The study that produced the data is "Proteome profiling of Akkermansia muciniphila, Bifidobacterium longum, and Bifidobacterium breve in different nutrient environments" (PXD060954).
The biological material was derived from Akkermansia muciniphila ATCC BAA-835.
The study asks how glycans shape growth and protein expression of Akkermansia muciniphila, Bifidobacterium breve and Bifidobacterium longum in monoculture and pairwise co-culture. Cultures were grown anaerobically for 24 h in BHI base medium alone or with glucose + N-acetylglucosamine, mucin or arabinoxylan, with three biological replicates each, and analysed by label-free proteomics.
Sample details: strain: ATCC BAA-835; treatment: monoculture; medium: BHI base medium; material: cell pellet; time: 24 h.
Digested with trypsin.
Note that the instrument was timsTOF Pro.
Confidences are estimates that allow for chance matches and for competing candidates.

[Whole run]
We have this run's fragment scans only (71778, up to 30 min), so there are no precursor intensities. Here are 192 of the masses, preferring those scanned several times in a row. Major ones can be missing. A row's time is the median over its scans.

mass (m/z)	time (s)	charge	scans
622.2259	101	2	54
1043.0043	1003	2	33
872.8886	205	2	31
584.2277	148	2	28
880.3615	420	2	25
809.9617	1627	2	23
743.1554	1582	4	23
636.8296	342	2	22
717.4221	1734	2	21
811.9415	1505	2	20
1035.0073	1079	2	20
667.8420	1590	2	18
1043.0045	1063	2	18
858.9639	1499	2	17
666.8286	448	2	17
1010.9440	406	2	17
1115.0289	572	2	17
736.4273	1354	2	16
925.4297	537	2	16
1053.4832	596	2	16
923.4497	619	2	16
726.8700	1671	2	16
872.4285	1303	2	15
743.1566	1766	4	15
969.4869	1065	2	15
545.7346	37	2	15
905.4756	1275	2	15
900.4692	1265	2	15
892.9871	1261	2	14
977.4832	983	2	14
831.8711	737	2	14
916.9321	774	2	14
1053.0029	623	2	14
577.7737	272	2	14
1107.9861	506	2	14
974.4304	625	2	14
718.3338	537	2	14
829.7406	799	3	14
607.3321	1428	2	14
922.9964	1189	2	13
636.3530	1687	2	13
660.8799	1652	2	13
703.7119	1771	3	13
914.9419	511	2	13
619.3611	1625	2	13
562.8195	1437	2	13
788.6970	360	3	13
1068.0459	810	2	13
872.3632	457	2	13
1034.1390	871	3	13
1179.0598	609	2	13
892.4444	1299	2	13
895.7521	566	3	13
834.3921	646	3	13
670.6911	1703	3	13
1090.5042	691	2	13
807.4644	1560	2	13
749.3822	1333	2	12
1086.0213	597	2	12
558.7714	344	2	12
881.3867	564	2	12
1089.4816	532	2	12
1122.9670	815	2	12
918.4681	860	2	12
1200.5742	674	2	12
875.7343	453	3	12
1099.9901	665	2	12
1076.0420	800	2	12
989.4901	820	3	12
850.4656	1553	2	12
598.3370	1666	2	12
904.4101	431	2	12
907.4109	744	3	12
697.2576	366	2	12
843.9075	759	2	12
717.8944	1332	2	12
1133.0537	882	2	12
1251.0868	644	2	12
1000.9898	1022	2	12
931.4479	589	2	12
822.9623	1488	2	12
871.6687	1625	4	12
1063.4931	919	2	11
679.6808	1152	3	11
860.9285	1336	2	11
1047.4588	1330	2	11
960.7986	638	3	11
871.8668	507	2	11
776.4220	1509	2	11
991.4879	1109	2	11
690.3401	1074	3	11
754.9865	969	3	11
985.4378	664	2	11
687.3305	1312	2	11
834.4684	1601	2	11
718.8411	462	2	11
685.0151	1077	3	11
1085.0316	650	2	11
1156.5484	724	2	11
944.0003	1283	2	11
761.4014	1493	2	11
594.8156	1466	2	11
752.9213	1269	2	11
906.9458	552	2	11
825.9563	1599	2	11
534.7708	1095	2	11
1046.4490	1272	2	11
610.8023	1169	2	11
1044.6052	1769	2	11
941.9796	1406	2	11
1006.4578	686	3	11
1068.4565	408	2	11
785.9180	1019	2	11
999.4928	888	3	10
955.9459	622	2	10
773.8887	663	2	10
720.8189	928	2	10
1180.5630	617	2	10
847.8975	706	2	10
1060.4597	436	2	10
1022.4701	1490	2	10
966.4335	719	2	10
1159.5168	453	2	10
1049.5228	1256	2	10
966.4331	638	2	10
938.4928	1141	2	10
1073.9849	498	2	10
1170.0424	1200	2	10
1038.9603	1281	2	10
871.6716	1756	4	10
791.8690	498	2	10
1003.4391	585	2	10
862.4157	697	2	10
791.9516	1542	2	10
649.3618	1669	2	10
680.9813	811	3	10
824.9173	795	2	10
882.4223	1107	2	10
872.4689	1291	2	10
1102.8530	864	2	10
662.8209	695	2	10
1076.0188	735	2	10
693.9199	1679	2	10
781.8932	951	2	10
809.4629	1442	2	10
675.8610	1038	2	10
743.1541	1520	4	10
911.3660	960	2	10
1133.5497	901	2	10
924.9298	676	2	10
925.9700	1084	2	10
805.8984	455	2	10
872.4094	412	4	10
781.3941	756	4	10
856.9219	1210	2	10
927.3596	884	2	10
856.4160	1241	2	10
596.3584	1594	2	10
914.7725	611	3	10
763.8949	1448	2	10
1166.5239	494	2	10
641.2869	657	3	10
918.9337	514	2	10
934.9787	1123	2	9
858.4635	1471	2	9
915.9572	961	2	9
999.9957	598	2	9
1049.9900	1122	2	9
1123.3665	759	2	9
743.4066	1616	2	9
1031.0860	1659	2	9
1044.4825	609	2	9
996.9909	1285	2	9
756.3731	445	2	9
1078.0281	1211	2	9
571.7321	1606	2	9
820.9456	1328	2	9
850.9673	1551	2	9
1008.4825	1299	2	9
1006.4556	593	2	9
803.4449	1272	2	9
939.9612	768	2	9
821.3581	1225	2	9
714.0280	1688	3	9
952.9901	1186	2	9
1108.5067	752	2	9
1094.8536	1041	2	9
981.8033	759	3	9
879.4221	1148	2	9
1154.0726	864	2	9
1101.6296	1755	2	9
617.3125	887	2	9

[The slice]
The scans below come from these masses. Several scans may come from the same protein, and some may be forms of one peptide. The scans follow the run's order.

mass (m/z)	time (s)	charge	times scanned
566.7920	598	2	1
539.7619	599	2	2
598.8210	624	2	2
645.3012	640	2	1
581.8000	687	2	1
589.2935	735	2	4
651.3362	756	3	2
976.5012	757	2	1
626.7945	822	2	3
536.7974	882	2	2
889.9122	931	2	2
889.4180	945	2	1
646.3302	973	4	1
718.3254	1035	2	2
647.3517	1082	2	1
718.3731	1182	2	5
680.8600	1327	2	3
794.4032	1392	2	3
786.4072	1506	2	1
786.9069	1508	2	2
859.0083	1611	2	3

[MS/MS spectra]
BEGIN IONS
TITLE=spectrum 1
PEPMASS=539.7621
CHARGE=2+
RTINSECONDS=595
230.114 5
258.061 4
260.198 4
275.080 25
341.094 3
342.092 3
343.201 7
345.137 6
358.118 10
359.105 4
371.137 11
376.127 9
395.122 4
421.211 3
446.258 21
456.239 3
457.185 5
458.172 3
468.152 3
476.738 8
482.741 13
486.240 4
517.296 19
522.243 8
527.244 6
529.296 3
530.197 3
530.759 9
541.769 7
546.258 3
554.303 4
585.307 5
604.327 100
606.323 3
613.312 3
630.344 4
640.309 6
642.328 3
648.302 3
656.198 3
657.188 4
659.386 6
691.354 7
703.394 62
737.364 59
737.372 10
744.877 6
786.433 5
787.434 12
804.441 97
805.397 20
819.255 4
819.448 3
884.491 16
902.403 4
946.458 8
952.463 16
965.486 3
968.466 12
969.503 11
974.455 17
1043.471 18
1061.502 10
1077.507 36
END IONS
Assignment: NC[Carbamidomethyl]TVSAGELK
P(correct): 99%
Protein: DUF2589 domain-containing protein (Amuc_1011, B2UQV2)
Annotation: 260.198 -> y2 | 275.080 -> b2 | 343.201 -> y7-H2O++ | 345.137 -> int(SAGE) | 358.118 -> b3-H2O | 376.127 -> b3 | 446.258 -> y4 | 457.185 -> b4-H2O | 458.172 -> b4-NH3 | 482.741 -> y9++ | 517.296 -> y5 | 530.759 -> prec-H2O++ | 604.327 -> y6 | 703.394 -> y7 | 786.433 -> y8-H2O | 804.441 -> y8 | 946.458 -> y9-H2O

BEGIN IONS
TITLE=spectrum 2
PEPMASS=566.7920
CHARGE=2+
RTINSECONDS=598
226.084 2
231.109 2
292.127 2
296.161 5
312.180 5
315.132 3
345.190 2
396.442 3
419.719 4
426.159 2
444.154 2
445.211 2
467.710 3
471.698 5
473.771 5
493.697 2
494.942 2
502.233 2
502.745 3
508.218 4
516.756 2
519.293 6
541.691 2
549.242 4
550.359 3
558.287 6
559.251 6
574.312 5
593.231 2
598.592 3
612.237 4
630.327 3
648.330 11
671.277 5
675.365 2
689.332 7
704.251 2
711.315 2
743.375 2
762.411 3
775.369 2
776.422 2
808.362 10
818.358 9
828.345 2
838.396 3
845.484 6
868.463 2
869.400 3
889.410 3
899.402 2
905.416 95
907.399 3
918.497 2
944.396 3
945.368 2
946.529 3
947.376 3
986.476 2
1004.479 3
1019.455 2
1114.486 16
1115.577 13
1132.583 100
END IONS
Assignment: KVPC[Carbamidomethyl]EGPAFK
P(correct): 99%
Protein: Sialate O-acetylesterase domain-containing protein (Amuc_0454, B2UNI0)
Annotation: 444.154 -> int(PC[Carbamidomethyl]EG) | 502.745 -> y9++ | 519.293 -> y5 | 558.287 -> prec-NH3++ | 630.327 -> y6-H2O | 648.330 -> y6 | 808.362 -> y7 | 905.416 -> y8 | 986.476 -> b9 | 1004.479 -> y9 | 1132.583 -> prec

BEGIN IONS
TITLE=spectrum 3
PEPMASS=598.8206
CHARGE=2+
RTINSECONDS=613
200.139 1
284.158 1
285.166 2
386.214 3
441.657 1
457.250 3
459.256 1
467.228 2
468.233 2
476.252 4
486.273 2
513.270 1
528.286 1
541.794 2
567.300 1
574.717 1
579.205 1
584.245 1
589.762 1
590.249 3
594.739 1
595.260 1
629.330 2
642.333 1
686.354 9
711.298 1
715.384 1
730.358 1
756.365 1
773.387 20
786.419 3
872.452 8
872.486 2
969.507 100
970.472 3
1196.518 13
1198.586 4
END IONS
Assignment: NIPVSGTAAPNR
P(correct): 99%
Protein: Sialate O-acetylesterase domain-containing protein (Amuc_0454, B2UNI0)
Annotation: 200.139 -> a2 | 284.158 -> int(PVS) | 386.214 -> y3 | 457.250 -> y4 | 476.252 -> y10-H2O++ | 528.286 -> y5 | 541.794 -> y11++ | 629.330 -> y6 | 686.354 -> y7 | 756.365 -> y8-NH3 | 773.387 -> y8 | 872.452 -> y9 | 969.507 -> y10

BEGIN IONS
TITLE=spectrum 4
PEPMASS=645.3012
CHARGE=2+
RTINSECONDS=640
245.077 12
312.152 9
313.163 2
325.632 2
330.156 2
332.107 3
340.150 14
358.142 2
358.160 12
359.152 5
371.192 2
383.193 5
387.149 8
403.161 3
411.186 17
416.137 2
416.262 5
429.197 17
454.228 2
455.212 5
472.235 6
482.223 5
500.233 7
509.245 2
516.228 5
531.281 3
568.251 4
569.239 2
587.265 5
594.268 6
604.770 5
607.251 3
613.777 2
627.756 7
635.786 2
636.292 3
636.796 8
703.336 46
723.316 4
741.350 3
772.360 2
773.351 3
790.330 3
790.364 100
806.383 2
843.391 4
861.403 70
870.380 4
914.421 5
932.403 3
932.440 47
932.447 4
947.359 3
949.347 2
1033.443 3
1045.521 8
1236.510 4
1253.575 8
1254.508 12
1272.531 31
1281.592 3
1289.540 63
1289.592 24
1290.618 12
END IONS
Assignment: EDIAASGDDQLR
P(correct): 99%
Protein: Sialate O-acetylesterase domain-containing protein (Amuc_0454, B2UNI0)
Annotation: 245.077 -> b2 | 340.150 -> b3-H2O | 358.160 -> b3 | 371.192 -> int(DIAA) | 411.186 -> b4-H2O | 416.137 -> int(GDDQ) | 416.262 -> y3 | 429.197 -> b4 | 472.235 -> a5 | 482.223 -> b5-H2O | 500.233 -> b5 | 531.281 -> y4 | 587.265 -> b6 | 636.292 -> prec-H2O++ | 703.336 -> y6 | 772.360 -> y7-H2O | 790.364 -> y7 | 843.391 -> y8-H2O | 861.403 -> y8 | 914.421 -> y9-H2O | 932.440 -> y9 | 1045.521 -> y10 | 1289.592 -> prec

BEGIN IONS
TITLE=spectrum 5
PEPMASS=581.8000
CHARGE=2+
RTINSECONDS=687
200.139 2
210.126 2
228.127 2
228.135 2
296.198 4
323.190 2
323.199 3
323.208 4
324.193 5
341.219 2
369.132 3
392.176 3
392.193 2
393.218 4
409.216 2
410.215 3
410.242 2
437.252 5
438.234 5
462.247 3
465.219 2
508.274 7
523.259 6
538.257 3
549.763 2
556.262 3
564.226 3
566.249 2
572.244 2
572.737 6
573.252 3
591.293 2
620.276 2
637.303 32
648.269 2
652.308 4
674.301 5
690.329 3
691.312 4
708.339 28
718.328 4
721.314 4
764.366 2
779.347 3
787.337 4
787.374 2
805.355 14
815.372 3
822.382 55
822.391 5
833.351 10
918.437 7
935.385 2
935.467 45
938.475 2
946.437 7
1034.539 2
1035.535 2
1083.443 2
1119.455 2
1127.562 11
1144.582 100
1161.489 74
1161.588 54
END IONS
Assignment: QVINANNSFR
P(correct): 99%
Protein: Sialate O-acetylesterase domain-containing protein (Amuc_0454, B2UNI0)
Annotation: 200.139 -> a2 | 210.126 -> b2-H2O | 228.135 -> b2 | 323.208 -> b3-H2O | 324.193 -> b3-NH3 | 341.219 -> b3 | 392.193 -> y3-NH3 | 409.216 -> y3 | 437.252 -> b4-H2O | 438.234 -> b4-NH3 | 523.259 -> y4 | 620.276 -> y5-NH3 | 637.303 -> y5 | 690.329 -> y6-H2O | 691.312 -> y6-NH3 | 708.339 -> y6 | 805.355 -> y7-NH3 | 822.382 -> y7 | 918.437 -> y8-NH3 | 935.467 -> y8 | 1034.539 -> y9

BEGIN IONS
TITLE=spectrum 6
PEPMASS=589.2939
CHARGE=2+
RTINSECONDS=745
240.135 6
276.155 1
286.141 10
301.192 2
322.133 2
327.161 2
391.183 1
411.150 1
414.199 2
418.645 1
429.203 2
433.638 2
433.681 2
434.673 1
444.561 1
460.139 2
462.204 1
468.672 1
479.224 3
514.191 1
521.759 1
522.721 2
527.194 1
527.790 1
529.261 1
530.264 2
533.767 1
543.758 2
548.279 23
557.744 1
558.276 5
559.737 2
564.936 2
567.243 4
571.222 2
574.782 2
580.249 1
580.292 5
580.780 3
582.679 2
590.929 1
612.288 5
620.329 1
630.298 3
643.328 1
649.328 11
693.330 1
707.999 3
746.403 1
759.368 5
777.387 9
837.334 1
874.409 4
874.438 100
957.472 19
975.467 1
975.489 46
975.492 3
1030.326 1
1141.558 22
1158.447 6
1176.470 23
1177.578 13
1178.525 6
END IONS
Assignment: TTTPQTPFER
P(correct): 99%
Protein: ExsB family protein (Amuc_1595, B2ULM8)
Annotation: 276.155 -> a3 | 286.141 -> b3-H2O | 429.203 -> y7-NH3++ | 529.261 -> b5 | 530.264 -> y4-H2O | 548.279 -> y4 | 580.292 -> prec-H2O++ | 580.780 -> prec-NH3++ | 612.288 -> b6-H2O | 630.298 -> b6 | 649.328 -> y5 | 759.368 -> y6-H2O | 777.387 -> y6 | 874.438 -> b8 | 957.472 -> y8-H2O | 975.489 -> y8 | 1177.578 -> prec

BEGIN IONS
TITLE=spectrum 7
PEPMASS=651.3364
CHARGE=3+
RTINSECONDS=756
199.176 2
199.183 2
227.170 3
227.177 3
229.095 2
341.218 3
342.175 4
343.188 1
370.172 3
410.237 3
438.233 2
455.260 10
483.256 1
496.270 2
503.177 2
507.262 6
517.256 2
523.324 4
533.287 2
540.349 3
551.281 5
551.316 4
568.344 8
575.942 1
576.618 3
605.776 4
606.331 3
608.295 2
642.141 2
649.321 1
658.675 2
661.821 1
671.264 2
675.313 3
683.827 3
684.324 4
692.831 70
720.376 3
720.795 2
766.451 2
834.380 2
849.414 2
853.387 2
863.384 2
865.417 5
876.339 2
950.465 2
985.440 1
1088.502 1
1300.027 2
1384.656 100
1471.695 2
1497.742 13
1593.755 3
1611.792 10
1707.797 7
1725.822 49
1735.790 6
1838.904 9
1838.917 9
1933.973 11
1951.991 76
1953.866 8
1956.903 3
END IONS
Assignment: LLNNIPQAHTNNAPYSGK
P(correct): 90%
Protein: Sialate O-acetylesterase domain-containing protein (Amuc_0454, B2UNI0)
Annotation: 227.177 -> b2 | 229.095 -> int(NN) | 341.218 -> b3 | 342.175 -> int(LNN) | 410.237 -> int(IPQA) | 438.233 -> b4-NH3 | 455.260 -> b4 | 540.349 -> a5 | 551.281 -> y5 | 551.316 -> b5-NH3 | 568.344 -> b5 | 683.827 -> y13-H2O++ | 684.324 -> y13-NH3++ | 692.831 -> y13++ | 1088.502 -> y10 | 1384.656 -> y13 | 1497.742 -> y14 | 1611.792 -> y15 | 1725.822 -> y16 | 1838.917 -> y17 | 1951.991 -> prec

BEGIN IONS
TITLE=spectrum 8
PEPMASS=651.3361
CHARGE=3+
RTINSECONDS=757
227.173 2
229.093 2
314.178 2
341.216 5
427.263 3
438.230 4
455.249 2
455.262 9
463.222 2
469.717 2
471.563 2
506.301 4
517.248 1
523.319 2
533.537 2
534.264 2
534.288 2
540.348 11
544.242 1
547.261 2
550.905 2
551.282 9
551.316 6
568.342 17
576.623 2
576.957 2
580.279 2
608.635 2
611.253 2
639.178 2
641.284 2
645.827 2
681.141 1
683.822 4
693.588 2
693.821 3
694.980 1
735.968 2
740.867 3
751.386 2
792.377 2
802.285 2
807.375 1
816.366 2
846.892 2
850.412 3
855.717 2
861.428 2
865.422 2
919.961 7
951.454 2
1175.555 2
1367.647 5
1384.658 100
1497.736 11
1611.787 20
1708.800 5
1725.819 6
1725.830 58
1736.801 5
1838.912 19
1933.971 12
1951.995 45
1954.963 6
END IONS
The same precursor as scan 7 and at about the same time. Shared peaks include scan 7's b4, b5, y5, y13, y14, y15, y16 and y17.
Assignment: LLNNIPQAHTNNAPYSGK
P(correct): 99%
Protein: Sialate O-acetylesterase domain-containing protein (Amuc_0454, B2UNI0)
Annotation: 227.173 -> b2 | 229.093 -> int(NN) | 341.216 -> b3 | 427.263 -> a4 | 438.230 -> b4-NH3 | 455.262 -> b4 | 540.348 -> a5 | 551.282 -> y5 | 551.316 -> b5-NH3 | 568.342 -> b5 | 580.279 -> y11++ | 683.822 -> y13-H2O++ | 740.867 -> y14-NH3++ | 850.412 -> y8 | 919.961 -> y17++ | 951.454 -> y9 | 1367.647 -> y13-NH3 | 1384.658 -> y13 | 1497.736 -> y14 | 1611.787 -> y15 | 1708.800 -> y16-NH3 | 1725.830 -> y16 | 1838.912 -> y17 | 1951.995 -> prec

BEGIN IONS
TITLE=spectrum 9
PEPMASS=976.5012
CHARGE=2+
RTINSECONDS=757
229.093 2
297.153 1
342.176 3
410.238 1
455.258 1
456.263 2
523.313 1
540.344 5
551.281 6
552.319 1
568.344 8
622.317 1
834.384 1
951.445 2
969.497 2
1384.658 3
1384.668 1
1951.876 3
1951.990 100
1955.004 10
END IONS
The same neutral mass as scan 7, at another charge and at about the same time. Shared peaks include scan 7's b4, b5, y5 and y13.
Assignment: LLNNIPQAHTNNAPYSGK
P(correct): 90%
Protein: Sialate O-acetylesterase domain-containing protein (Amuc_0454, B2UNI0)
Annotation: 455.258 -> b4 | 540.344 -> a5 | 551.281 -> y5 | 568.344 -> b5 | 622.317 -> y6 | 951.445 -> y9 | 1384.658 -> y13 | 1951.990 -> prec

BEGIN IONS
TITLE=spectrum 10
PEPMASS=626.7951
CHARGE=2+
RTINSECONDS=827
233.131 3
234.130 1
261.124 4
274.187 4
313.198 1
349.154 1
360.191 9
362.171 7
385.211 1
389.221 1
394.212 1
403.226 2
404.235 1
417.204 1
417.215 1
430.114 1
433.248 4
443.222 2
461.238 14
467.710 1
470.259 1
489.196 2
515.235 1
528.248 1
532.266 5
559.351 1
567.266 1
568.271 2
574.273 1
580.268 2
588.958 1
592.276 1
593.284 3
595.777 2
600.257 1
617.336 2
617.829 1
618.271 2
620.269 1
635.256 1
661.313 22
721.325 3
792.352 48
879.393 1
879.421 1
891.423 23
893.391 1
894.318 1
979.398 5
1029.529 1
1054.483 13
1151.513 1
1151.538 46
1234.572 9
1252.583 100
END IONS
Assignment: TPYVMEEEVR
P(correct): 99%
Protein: ExsB family protein (Amuc_1595, B2ULM8)
Annotation: 261.124 -> int(PY) | 274.187 -> y2 | 360.191 -> int(PYV) | 362.171 -> b3 | 403.226 -> y3 | 443.222 -> b4-H2O | 461.238 -> b4 | 489.196 -> int(VMEE) | 532.266 -> y4 | 567.266 -> y9-H2O++ | 574.273 -> b5-H2O | 592.276 -> b5 | 620.269 -> int(PYVME) | 661.313 -> y5 | 721.325 -> b6 | 792.352 -> y6 | 891.423 -> y7 | 979.398 -> b8 | 1054.483 -> y8 | 1151.538 -> y9 | 1252.583 -> prec

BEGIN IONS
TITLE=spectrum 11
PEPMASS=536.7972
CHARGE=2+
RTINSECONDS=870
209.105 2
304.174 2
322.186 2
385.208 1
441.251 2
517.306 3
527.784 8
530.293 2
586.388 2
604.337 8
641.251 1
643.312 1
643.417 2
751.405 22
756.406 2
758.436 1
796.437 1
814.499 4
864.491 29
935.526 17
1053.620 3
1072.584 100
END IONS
Assignment: HALFSSLAAR
P(correct): 99%
Protein: ExsB family protein (Amuc_1595, B2ULM8)
Annotation: 209.105 -> b2 | 304.174 -> b3-H2O | 322.186 -> b3 | 517.306 -> y5 | 527.784 -> prec-H2O++ | 604.337 -> y6 | 643.312 -> b6 | 751.405 -> y7 | 756.406 -> b7 | 864.491 -> y8 | 935.526 -> y9 | 1072.584 -> prec

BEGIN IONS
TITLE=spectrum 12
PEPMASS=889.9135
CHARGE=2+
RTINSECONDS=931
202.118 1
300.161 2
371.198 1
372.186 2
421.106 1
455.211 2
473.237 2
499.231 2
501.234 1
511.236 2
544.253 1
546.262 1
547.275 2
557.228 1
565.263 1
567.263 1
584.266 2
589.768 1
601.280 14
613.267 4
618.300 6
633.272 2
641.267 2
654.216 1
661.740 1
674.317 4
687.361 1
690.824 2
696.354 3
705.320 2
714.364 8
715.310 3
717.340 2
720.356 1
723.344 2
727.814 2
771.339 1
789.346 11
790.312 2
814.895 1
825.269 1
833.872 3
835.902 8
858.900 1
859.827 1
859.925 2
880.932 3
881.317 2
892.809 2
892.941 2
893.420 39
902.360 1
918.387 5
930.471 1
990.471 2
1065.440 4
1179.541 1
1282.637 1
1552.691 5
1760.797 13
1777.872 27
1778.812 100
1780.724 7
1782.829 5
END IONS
Assignment: IGEATEIFEN[Deamidated]GAGNEAR
P(correct): 99%
Protein: DUF2589 domain-containing protein (Amuc_1011, B2UQV2)
Annotation: 371.198 -> b4 | 546.262 -> y5 | 589.768 -> y11++ | 601.280 -> b6 | 674.317 -> y7 | 696.354 -> b7-H2O | 714.364 -> b7 | 771.339 -> y8-H2O | 789.346 -> y8 | 918.387 -> y9 | 990.471 -> b9 | 1065.440 -> y10 | 1778.812 -> prec

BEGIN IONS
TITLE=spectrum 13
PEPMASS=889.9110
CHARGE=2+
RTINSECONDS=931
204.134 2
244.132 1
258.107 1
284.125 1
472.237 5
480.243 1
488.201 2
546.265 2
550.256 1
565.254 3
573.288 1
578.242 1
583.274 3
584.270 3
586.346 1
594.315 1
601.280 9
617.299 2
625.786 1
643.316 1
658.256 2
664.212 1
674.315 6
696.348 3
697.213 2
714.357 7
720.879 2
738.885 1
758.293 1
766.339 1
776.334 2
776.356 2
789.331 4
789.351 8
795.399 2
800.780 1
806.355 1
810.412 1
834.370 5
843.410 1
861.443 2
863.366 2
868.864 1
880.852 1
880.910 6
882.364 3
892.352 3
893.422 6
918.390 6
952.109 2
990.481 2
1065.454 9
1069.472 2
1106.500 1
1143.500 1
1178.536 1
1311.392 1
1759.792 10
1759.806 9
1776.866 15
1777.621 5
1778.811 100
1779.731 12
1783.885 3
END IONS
The same precursor as scan 12 and at about the same time. Shared peaks include scan 12's b6, b7, b9, y5, y7, y8, y9 and y10.
Assignment: IGEATEIFEN[Deamidated]GAGNEAR
P(correct): 99%
Protein: DUF2589 domain-containing protein (Amuc_1011, B2UQV2)
Annotation: 258.107 -> int(GEA) | 472.237 -> b5 | 546.265 -> y5 | 573.288 -> a6 | 583.274 -> b6-H2O | 601.280 -> b6 | 617.299 -> y6 | 674.315 -> y7 | 696.348 -> b7-H2O | 714.357 -> b7 | 789.351 -> y8 | 843.410 -> b8-H2O | 861.443 -> b8 | 880.910 -> prec-H2O++ | 918.390 -> y9 | 990.481 -> b9 | 1065.454 -> y10 | 1178.536 -> y11 | 1778.811 -> prec

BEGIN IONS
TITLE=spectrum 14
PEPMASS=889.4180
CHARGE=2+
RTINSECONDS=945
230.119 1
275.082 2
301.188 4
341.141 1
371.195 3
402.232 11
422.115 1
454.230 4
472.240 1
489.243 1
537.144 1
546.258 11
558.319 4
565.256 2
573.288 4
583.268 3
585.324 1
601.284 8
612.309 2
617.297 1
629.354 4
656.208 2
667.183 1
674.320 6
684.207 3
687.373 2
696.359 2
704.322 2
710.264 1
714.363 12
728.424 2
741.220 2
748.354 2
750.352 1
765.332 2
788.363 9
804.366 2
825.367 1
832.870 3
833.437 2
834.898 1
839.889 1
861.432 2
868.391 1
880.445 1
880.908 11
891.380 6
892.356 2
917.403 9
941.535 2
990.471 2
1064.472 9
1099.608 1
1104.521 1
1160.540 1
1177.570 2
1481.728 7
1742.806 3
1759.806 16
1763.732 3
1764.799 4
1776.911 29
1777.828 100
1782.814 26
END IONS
Compared with scan 13, this peptide measures about 0.99 Da lighter. Shared peaks include scan 13's b5, b6, b7, b8, b9, y5, y6 and y7. Shifted by that mass: that scan's y8 to 788.363, y9 to 917.403, y10 to 1064.472, y11 to 1177.570.
Assignment: IGEATEIFENGAGNEAR
P(correct): 99%
Protein: DUF2589 domain-containing protein (Amuc_1011, B2UQV2)
Annotation: 371.195 -> b4 | 454.230 -> b5-H2O | 472.240 -> b5 | 489.243 -> y4 | 546.258 -> y5 | 573.288 -> a6 | 583.268 -> b6-H2O | 601.284 -> b6 | 617.297 -> y6 | 674.320 -> y7 | 696.359 -> b7-H2O | 704.322 -> y13++ | 714.363 -> b7 | 788.363 -> y8 | 804.366 -> y15++ | 832.870 -> y16++ | 833.437 -> a8 | 861.432 -> b8 | 880.908 -> prec-NH3++ | 917.403 -> y9 | 990.471 -> b9 | 1064.472 -> y10 | 1104.521 -> b10 | 1160.540 -> y11-NH3 | 1177.570 -> y11 | 1777.828 -> prec

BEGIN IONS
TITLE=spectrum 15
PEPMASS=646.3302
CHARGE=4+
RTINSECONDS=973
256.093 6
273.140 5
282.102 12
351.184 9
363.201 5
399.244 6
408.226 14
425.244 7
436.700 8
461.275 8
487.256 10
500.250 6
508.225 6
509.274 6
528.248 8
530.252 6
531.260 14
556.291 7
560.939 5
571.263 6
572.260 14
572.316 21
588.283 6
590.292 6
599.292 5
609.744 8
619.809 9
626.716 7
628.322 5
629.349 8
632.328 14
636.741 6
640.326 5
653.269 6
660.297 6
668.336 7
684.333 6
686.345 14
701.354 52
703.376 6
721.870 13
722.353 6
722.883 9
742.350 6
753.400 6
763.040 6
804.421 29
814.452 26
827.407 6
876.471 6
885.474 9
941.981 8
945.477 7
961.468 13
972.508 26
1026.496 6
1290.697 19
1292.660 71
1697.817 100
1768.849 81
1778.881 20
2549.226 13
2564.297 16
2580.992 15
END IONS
Assignment: KPAQFEIAGT[Dehydrated]DGIYHPATAEITNR
P(correct): 25%
Not ruled out: KPAQFEIAGTD[Dehydrated]GIYHPATAEITNR (prob. 15%)
The peaks do not settle the modification site.
Protein: Sialate O-acetylesterase domain-containing protein (Amuc_0454, B2UNI0), if the peptide is right
Annotation, taking the likeliest candidate: 256.093 -> int(GT[Dehydrated]D) | 351.184 -> b6++ | 408.226 -> b4-NH3 | 425.244 -> b4 | 572.316 -> b5 | 590.292 -> y17+++ | 599.292 -> b12++ | 632.328 -> y5 | 684.333 -> b6-NH3 | 686.345 -> y6-NH3 | 701.354 -> b6 | 703.376 -> y6 | 721.870 -> y13++ | 804.421 -> y7 | 814.452 -> b7 | 885.474 -> b8 | 972.508 -> y9 | 1292.660 -> b13-H2O | 1697.817 -> y16 | 1768.849 -> y17 | 1778.881 -> b17

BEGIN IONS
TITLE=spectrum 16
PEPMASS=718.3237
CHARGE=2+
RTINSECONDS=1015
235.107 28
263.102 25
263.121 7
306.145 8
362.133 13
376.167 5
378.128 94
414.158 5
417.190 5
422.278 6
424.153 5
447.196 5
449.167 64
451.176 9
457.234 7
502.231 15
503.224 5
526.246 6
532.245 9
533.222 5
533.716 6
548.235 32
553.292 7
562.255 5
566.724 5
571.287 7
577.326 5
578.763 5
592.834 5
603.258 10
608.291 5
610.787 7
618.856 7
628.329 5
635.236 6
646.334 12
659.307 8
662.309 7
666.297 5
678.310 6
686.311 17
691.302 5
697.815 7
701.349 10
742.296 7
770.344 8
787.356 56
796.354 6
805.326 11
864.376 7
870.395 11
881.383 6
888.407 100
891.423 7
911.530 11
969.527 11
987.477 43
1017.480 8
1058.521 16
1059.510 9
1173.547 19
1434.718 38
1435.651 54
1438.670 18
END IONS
Assignment: DFDAVTTDNFYK
P(correct): 99%
Protein: Sialate O-acetylesterase domain-containing protein (Amuc_0454, B2UNI0)
Annotation: 235.107 -> a2 | 263.102 -> b2 | 378.128 -> b3 | 449.167 -> b4 | 548.235 -> b5 | 571.287 -> y4 | 578.763 -> y10-NH3++ | 686.311 -> y5 | 770.344 -> y6-NH3 | 787.356 -> y6 | 870.395 -> y7-H2O | 888.407 -> y7 | 987.477 -> y8 | 1058.521 -> y9 | 1173.547 -> y10

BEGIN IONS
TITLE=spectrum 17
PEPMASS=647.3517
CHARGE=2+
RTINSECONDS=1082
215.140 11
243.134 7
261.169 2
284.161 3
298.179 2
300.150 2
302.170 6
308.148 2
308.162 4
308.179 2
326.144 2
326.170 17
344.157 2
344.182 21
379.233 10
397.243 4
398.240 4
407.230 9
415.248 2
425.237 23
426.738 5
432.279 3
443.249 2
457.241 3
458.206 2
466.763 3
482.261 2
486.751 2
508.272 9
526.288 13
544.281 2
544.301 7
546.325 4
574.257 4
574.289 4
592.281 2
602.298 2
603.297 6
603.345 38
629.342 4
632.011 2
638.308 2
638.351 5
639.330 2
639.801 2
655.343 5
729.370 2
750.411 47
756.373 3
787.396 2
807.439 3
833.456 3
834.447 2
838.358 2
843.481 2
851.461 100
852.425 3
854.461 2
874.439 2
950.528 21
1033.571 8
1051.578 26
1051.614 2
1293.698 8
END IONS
Assignment: EITVTFGNTALK
P(correct): 99%
Protein: Sialate O-acetylesterase domain-containing protein (Amuc_0454, B2UNI0)
Annotation: 215.140 -> a2 | 243.134 -> b2 | 284.161 -> int(TVT-H2O) | 302.170 -> int(TVT) | 326.170 -> b3-H2O | 344.157 -> int(GNTA) | 344.182 -> b3 | 415.248 -> y4-NH3 | 425.237 -> b4-H2O | 432.279 -> y4 | 443.249 -> b4 | 466.763 -> y9-H2O++ | 526.288 -> y10++ | 544.301 -> b5 | 546.325 -> y5 | 603.345 -> y6 | 638.351 -> prec-H2O++ | 750.411 -> y7 | 833.456 -> y8-H2O | 834.447 -> y8-NH3 | 851.461 -> y8 | 950.528 -> y9 | 1033.571 -> y10-H2O | 1051.578 -> y10 | 1293.698 -> prec

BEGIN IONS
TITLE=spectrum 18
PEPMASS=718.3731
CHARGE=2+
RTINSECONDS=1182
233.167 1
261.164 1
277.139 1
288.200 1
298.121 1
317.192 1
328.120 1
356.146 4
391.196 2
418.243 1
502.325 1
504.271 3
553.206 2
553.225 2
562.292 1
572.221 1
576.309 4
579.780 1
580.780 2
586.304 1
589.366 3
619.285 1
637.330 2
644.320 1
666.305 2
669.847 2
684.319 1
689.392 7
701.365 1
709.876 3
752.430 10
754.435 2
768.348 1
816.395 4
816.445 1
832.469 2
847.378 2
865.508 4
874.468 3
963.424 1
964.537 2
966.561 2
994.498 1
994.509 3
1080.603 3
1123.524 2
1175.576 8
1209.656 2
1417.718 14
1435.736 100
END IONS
Assignment: LFWDGQLASTAAR
P(correct): 90%
Protein: ExsB family protein (Amuc_1595, B2ULM8)
Annotation: 233.167 -> a2 | 317.192 -> y3 | 418.243 -> y4 | 576.309 -> y6 | 579.780 -> y11-NH3++ | 619.285 -> b5 | 689.392 -> y7 | 874.468 -> y9 | 1175.576 -> y11 | 1435.736 -> prec

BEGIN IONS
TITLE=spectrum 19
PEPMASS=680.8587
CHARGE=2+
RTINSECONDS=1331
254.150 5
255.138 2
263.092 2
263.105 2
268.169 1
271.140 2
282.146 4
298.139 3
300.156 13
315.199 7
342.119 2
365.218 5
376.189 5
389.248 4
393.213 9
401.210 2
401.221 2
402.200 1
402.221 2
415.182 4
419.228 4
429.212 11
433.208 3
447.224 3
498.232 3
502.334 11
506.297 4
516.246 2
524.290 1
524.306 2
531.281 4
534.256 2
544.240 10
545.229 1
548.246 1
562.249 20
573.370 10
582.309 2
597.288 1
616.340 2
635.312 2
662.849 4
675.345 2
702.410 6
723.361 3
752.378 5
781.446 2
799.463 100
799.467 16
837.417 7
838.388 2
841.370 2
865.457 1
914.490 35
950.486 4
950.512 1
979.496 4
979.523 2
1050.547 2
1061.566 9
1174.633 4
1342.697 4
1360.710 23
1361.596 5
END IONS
Assignment: EGLFDPEAITLR
P(correct): 99%
Protein: DUF2589 domain-containing protein (Amuc_1011, B2UQV2)
Annotation: 282.146 -> b3-H2O | 298.139 -> int(PEA) | 300.156 -> b3 | 389.248 -> y3 | 419.228 -> a4 | 429.212 -> b4-H2O | 433.208 -> int(GLFD) | 447.224 -> b4 | 502.334 -> y4 | 531.281 -> y9++ | 534.256 -> a5 | 544.240 -> b5-H2O | 562.249 -> b5 | 573.370 -> y5 | 616.340 -> y11++ | 702.410 -> y6 | 781.446 -> y7-H2O | 799.467 -> y7 | 841.370 -> b8-H2O | 914.490 -> y8 | 1061.566 -> y9 | 1174.633 -> y10 | 1360.710 -> prec

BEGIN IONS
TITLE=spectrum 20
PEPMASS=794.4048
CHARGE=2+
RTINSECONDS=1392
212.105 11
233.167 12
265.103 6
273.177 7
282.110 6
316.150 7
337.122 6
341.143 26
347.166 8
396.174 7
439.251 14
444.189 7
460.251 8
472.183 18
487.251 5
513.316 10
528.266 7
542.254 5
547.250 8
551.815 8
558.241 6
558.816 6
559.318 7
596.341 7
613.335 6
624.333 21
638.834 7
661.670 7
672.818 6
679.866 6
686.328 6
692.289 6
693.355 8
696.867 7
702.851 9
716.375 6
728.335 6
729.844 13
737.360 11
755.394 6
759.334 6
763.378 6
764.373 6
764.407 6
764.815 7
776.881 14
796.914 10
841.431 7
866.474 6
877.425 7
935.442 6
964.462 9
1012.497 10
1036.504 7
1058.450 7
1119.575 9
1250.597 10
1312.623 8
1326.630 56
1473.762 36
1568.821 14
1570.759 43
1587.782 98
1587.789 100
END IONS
Assignment: NPEMPFVM[Oxidation]IQLPR
P(correct): 90%
Protein: Sialate O-acetylesterase domain-containing protein (Amuc_0454, B2UNI0)
Annotation: 212.105 -> b2 | 341.143 -> b3 | 444.189 -> a4 | 472.183 -> b4 | 513.316 -> y4 | 558.816 -> y9++ | 559.318 -> y9++ isotope | 624.333 -> y10++ | 1058.450 -> b9-NH3 | 1473.762 -> y12

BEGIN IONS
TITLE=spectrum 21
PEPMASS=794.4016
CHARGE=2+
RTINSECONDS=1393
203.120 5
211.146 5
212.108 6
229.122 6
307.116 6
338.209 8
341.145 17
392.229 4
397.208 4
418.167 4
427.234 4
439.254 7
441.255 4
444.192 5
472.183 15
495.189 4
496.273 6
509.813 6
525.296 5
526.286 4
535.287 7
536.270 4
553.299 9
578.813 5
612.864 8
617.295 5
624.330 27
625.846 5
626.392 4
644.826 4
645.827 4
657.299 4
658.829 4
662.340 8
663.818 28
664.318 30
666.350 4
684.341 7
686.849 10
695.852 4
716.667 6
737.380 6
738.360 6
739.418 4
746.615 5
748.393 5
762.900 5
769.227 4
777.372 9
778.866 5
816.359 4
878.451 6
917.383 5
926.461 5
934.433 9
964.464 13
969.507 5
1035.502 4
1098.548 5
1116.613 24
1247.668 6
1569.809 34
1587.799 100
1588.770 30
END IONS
The same precursor as scan 20 and at about the same time. Recurring here: scan 20's b3, b4 and y10++.
Assignment: NPEMPFVM[Oxidation]IQLPR
P(correct): 90%
Protein: Sialate O-acetylesterase domain-containing protein (Amuc_0454, B2UNI0)
Annotation: 341.145 -> b3 | 472.183 -> b4 | 624.330 -> y10++ | 626.392 -> y5 | 737.380 -> y12++ | 1116.613 -> y9 | 1247.668 -> y10 | 1587.799 -> prec

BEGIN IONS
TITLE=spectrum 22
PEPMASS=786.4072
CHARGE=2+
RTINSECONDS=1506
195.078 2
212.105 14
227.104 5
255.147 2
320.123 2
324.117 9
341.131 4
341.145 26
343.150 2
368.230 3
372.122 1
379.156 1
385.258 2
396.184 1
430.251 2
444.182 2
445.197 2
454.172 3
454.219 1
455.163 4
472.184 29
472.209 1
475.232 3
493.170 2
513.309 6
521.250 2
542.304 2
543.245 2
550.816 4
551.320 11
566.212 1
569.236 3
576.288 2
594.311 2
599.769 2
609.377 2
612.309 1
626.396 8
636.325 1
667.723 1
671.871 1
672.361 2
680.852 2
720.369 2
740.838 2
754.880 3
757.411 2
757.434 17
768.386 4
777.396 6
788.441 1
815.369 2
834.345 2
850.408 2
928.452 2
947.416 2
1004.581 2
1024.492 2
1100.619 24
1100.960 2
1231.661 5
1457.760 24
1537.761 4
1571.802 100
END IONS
Relative to scan 21, this peptide measures about 15.99 Da lighter. The peaks in common include scan 21's b3, b4 and y5. Moved by the same mass: scan 21's y9 to 1100.619, y10 to 1231.661.
Assignment: NPEMPFVMIQLPR
P(correct): 99%
Protein: Sialate O-acetylesterase domain-containing protein (Amuc_0454, B2UNI0)
Annotation: 195.078 -> b2-NH3 | 212.105 -> b2 | 255.147 -> y2-NH3 | 324.117 -> b3-NH3 | 341.145 -> b3 | 368.230 -> y3-NH3 | 385.258 -> y3 | 454.172 -> b4-H2O | 455.163 -> b4-NH3 | 472.184 -> b4 | 475.232 -> int(MPFV) | 513.309 -> y4 | 542.304 -> y9-NH3++ | 550.816 -> y9++ | 569.236 -> b5 | 609.377 -> y5-NH3 | 626.396 -> y5 | 680.852 -> y11++ | 720.369 -> y12-H2O++ | 757.434 -> y6 | 777.396 -> prec-H2O++ | 815.369 -> b7 | 1100.619 -> y9 | 1231.661 -> y10 | 1457.760 -> y12 | 1571.802 -> prec

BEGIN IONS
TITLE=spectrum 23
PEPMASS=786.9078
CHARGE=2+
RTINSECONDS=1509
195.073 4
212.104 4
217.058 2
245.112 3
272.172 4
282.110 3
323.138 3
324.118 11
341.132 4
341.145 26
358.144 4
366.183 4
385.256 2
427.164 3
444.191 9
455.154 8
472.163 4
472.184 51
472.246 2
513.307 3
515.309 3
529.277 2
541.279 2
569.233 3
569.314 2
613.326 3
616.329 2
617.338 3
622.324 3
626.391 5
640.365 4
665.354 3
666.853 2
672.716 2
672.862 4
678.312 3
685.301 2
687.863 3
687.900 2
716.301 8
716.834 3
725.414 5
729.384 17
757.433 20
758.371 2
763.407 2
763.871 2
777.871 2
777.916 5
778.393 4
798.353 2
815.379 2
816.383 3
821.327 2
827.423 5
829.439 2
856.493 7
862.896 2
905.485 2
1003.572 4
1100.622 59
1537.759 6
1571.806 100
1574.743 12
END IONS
Assignment: NPEMPFVMIQLPR at M+1
P(correct): 99%
Protein: Sialate O-acetylesterase domain-containing protein (Amuc_0454, B2UNI0)
Annotation: 195.073 -> b2-NH3 | 212.104 -> b2 | 272.172 -> y2 | 323.138 -> b3-H2O | 324.118 -> b3-NH3 | 341.145 -> b3 | 358.144 -> int(PEM) | 385.256 -> y3 | 444.191 -> a4 | 455.154 -> b4-NH3 | 472.184 -> b4 | 513.307 -> y4 | 569.233 -> b5 | 616.329 -> y10++ | 626.391 -> y5 | 716.301 -> b6 | 729.384 -> y12++ | 757.433 -> y6 | 798.353 -> b7-NH3 | 815.379 -> b7 | 816.383 -> b7 isotope | 856.493 -> y7 | 1003.572 -> y8 | 1100.622 -> y9 | 1571.806 -> prec

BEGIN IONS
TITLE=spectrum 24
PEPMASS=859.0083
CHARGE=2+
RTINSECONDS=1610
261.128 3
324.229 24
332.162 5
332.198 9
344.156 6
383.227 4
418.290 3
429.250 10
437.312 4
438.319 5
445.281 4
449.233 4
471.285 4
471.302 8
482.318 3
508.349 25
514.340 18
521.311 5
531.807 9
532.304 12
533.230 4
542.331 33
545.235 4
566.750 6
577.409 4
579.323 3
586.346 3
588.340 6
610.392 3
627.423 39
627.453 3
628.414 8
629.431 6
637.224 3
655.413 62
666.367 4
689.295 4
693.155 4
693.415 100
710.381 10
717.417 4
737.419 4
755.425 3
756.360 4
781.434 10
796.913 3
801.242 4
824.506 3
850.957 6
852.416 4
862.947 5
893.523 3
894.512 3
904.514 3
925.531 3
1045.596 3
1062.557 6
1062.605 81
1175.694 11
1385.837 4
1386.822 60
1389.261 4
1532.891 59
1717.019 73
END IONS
Assignment: LAFPILPALANNPPLR
P(correct): 99%
Protein: ExsB family protein (Amuc_1595, B2ULM8)
Annotation: 324.229 -> int(PIL) | 332.198 -> b3 | 429.250 -> b4 | 514.340 -> a5 | 531.807 -> y10++ | 532.304 -> y10++ isotope | 542.331 -> b5 | 579.323 -> y5-NH3 | 588.340 -> y11++ | 627.423 -> a6 | 655.413 -> b6 | 693.415 -> y13++ | 710.381 -> y6 | 781.434 -> y7 | 894.512 -> y8 | 1045.596 -> y10-NH3 | 1062.605 -> y10 | 1175.694 -> y11 | 1385.837 -> y13 | 1532.891 -> y14 | 1717.019 -> prec

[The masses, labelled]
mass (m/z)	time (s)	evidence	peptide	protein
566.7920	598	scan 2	KVPC[Carbamidomethyl]EGPAFK	Sialate O-acetylesterase domain-containing protein (B2UNI0)
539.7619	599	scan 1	NC[Carbamidomethyl]TVSAGELK	DUF2589 domain-containing protein (B2UQV2)
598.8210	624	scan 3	NIPVSGTAAPNR	Sialate O-acetylesterase domain-containing protein (B2UNI0)
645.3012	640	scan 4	EDIAASGDDQLR	Sialate O-acetylesterase domain-containing protein (B2UNI0)
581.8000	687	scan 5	QVINANNSFR	Sialate O-acetylesterase domain-containing protein (B2UNI0)
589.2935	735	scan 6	TTTPQTPFER	ExsB family protein (B2ULM8)
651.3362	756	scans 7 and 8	LLNNIPQAHTNNAPYSGK	Sialate O-acetylesterase domain-containing protein (B2UNI0)
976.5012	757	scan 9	LLNNIPQAHTNNAPYSGK	Sialate O-acetylesterase domain-containing protein (B2UNI0)
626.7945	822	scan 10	TPYVMEEEVR	ExsB family protein (B2ULM8)
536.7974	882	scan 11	HALFSSLAAR	ExsB family protein (B2ULM8)
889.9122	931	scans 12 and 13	IGEATEIFEN[Deamidated]GAGNEAR	DUF2589 domain-containing protein (B2UQV2)
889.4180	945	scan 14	IGEATEIFENGAGNEAR	DUF2589 domain-containing protein (B2UQV2)
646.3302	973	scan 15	KPAQFEIAGT[Dehydrated]DGIYHPATAEITNR (only a guess)	Sialate O-acetylesterase domain-containing protein (B2UNI0), if the peptide is right
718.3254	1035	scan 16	DFDAVTTDNFYK	Sialate O-acetylesterase domain-containing protein (B2UNI0)
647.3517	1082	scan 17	EITVTFGNTALK	Sialate O-acetylesterase domain-containing protein (B2UNI0)
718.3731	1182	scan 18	LFWDGQLASTAAR	ExsB family protein (B2ULM8)
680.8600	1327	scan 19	EGLFDPEAITLR	DUF2589 domain-containing protein (B2UQV2)
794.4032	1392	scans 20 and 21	NPEMPFVM[Oxidation]IQLPR	Sialate O-acetylesterase domain-containing protein (B2UNI0)
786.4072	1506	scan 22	NPEMPFVMIQLPR	Sialate O-acetylesterase domain-containing protein (B2UNI0)
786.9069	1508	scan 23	NPEMPFVMIQLPR at M+1	Sialate O-acetylesterase domain-containing protein (B2UNI0)
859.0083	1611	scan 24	LAFPILPALANNPPLR	ExsB family protein (B2ULM8)

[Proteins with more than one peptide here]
- Scans 1, 12, 13, 14 and 19: 3 peptides of DUF2589 domain-containing protein (Amuc_1011, B2UQV2). These scans cover residues 216-244 and 263-272 of its 279 residues.
- Scans 2, 3, 4, 5, 7, 8, 9, 16, 17, 20, 21, 22 and 23: 8 peptides of Sialate O-acetylesterase domain-containing protein (Amuc_0454, B2UNI0). These scans cover residues 40-63, 128-169, 221-230, 323-335 and 402-411 of its 512 residues. Scan 15 may belong here too.
- Scans 6, 10, 11, 18 and 24: 5 peptides of ExsB family protein (Amuc_1595, B2ULM8). These scans cover residues 2-11, 55-64, 80-95, 101-110 and 233-245 of its 271 residues.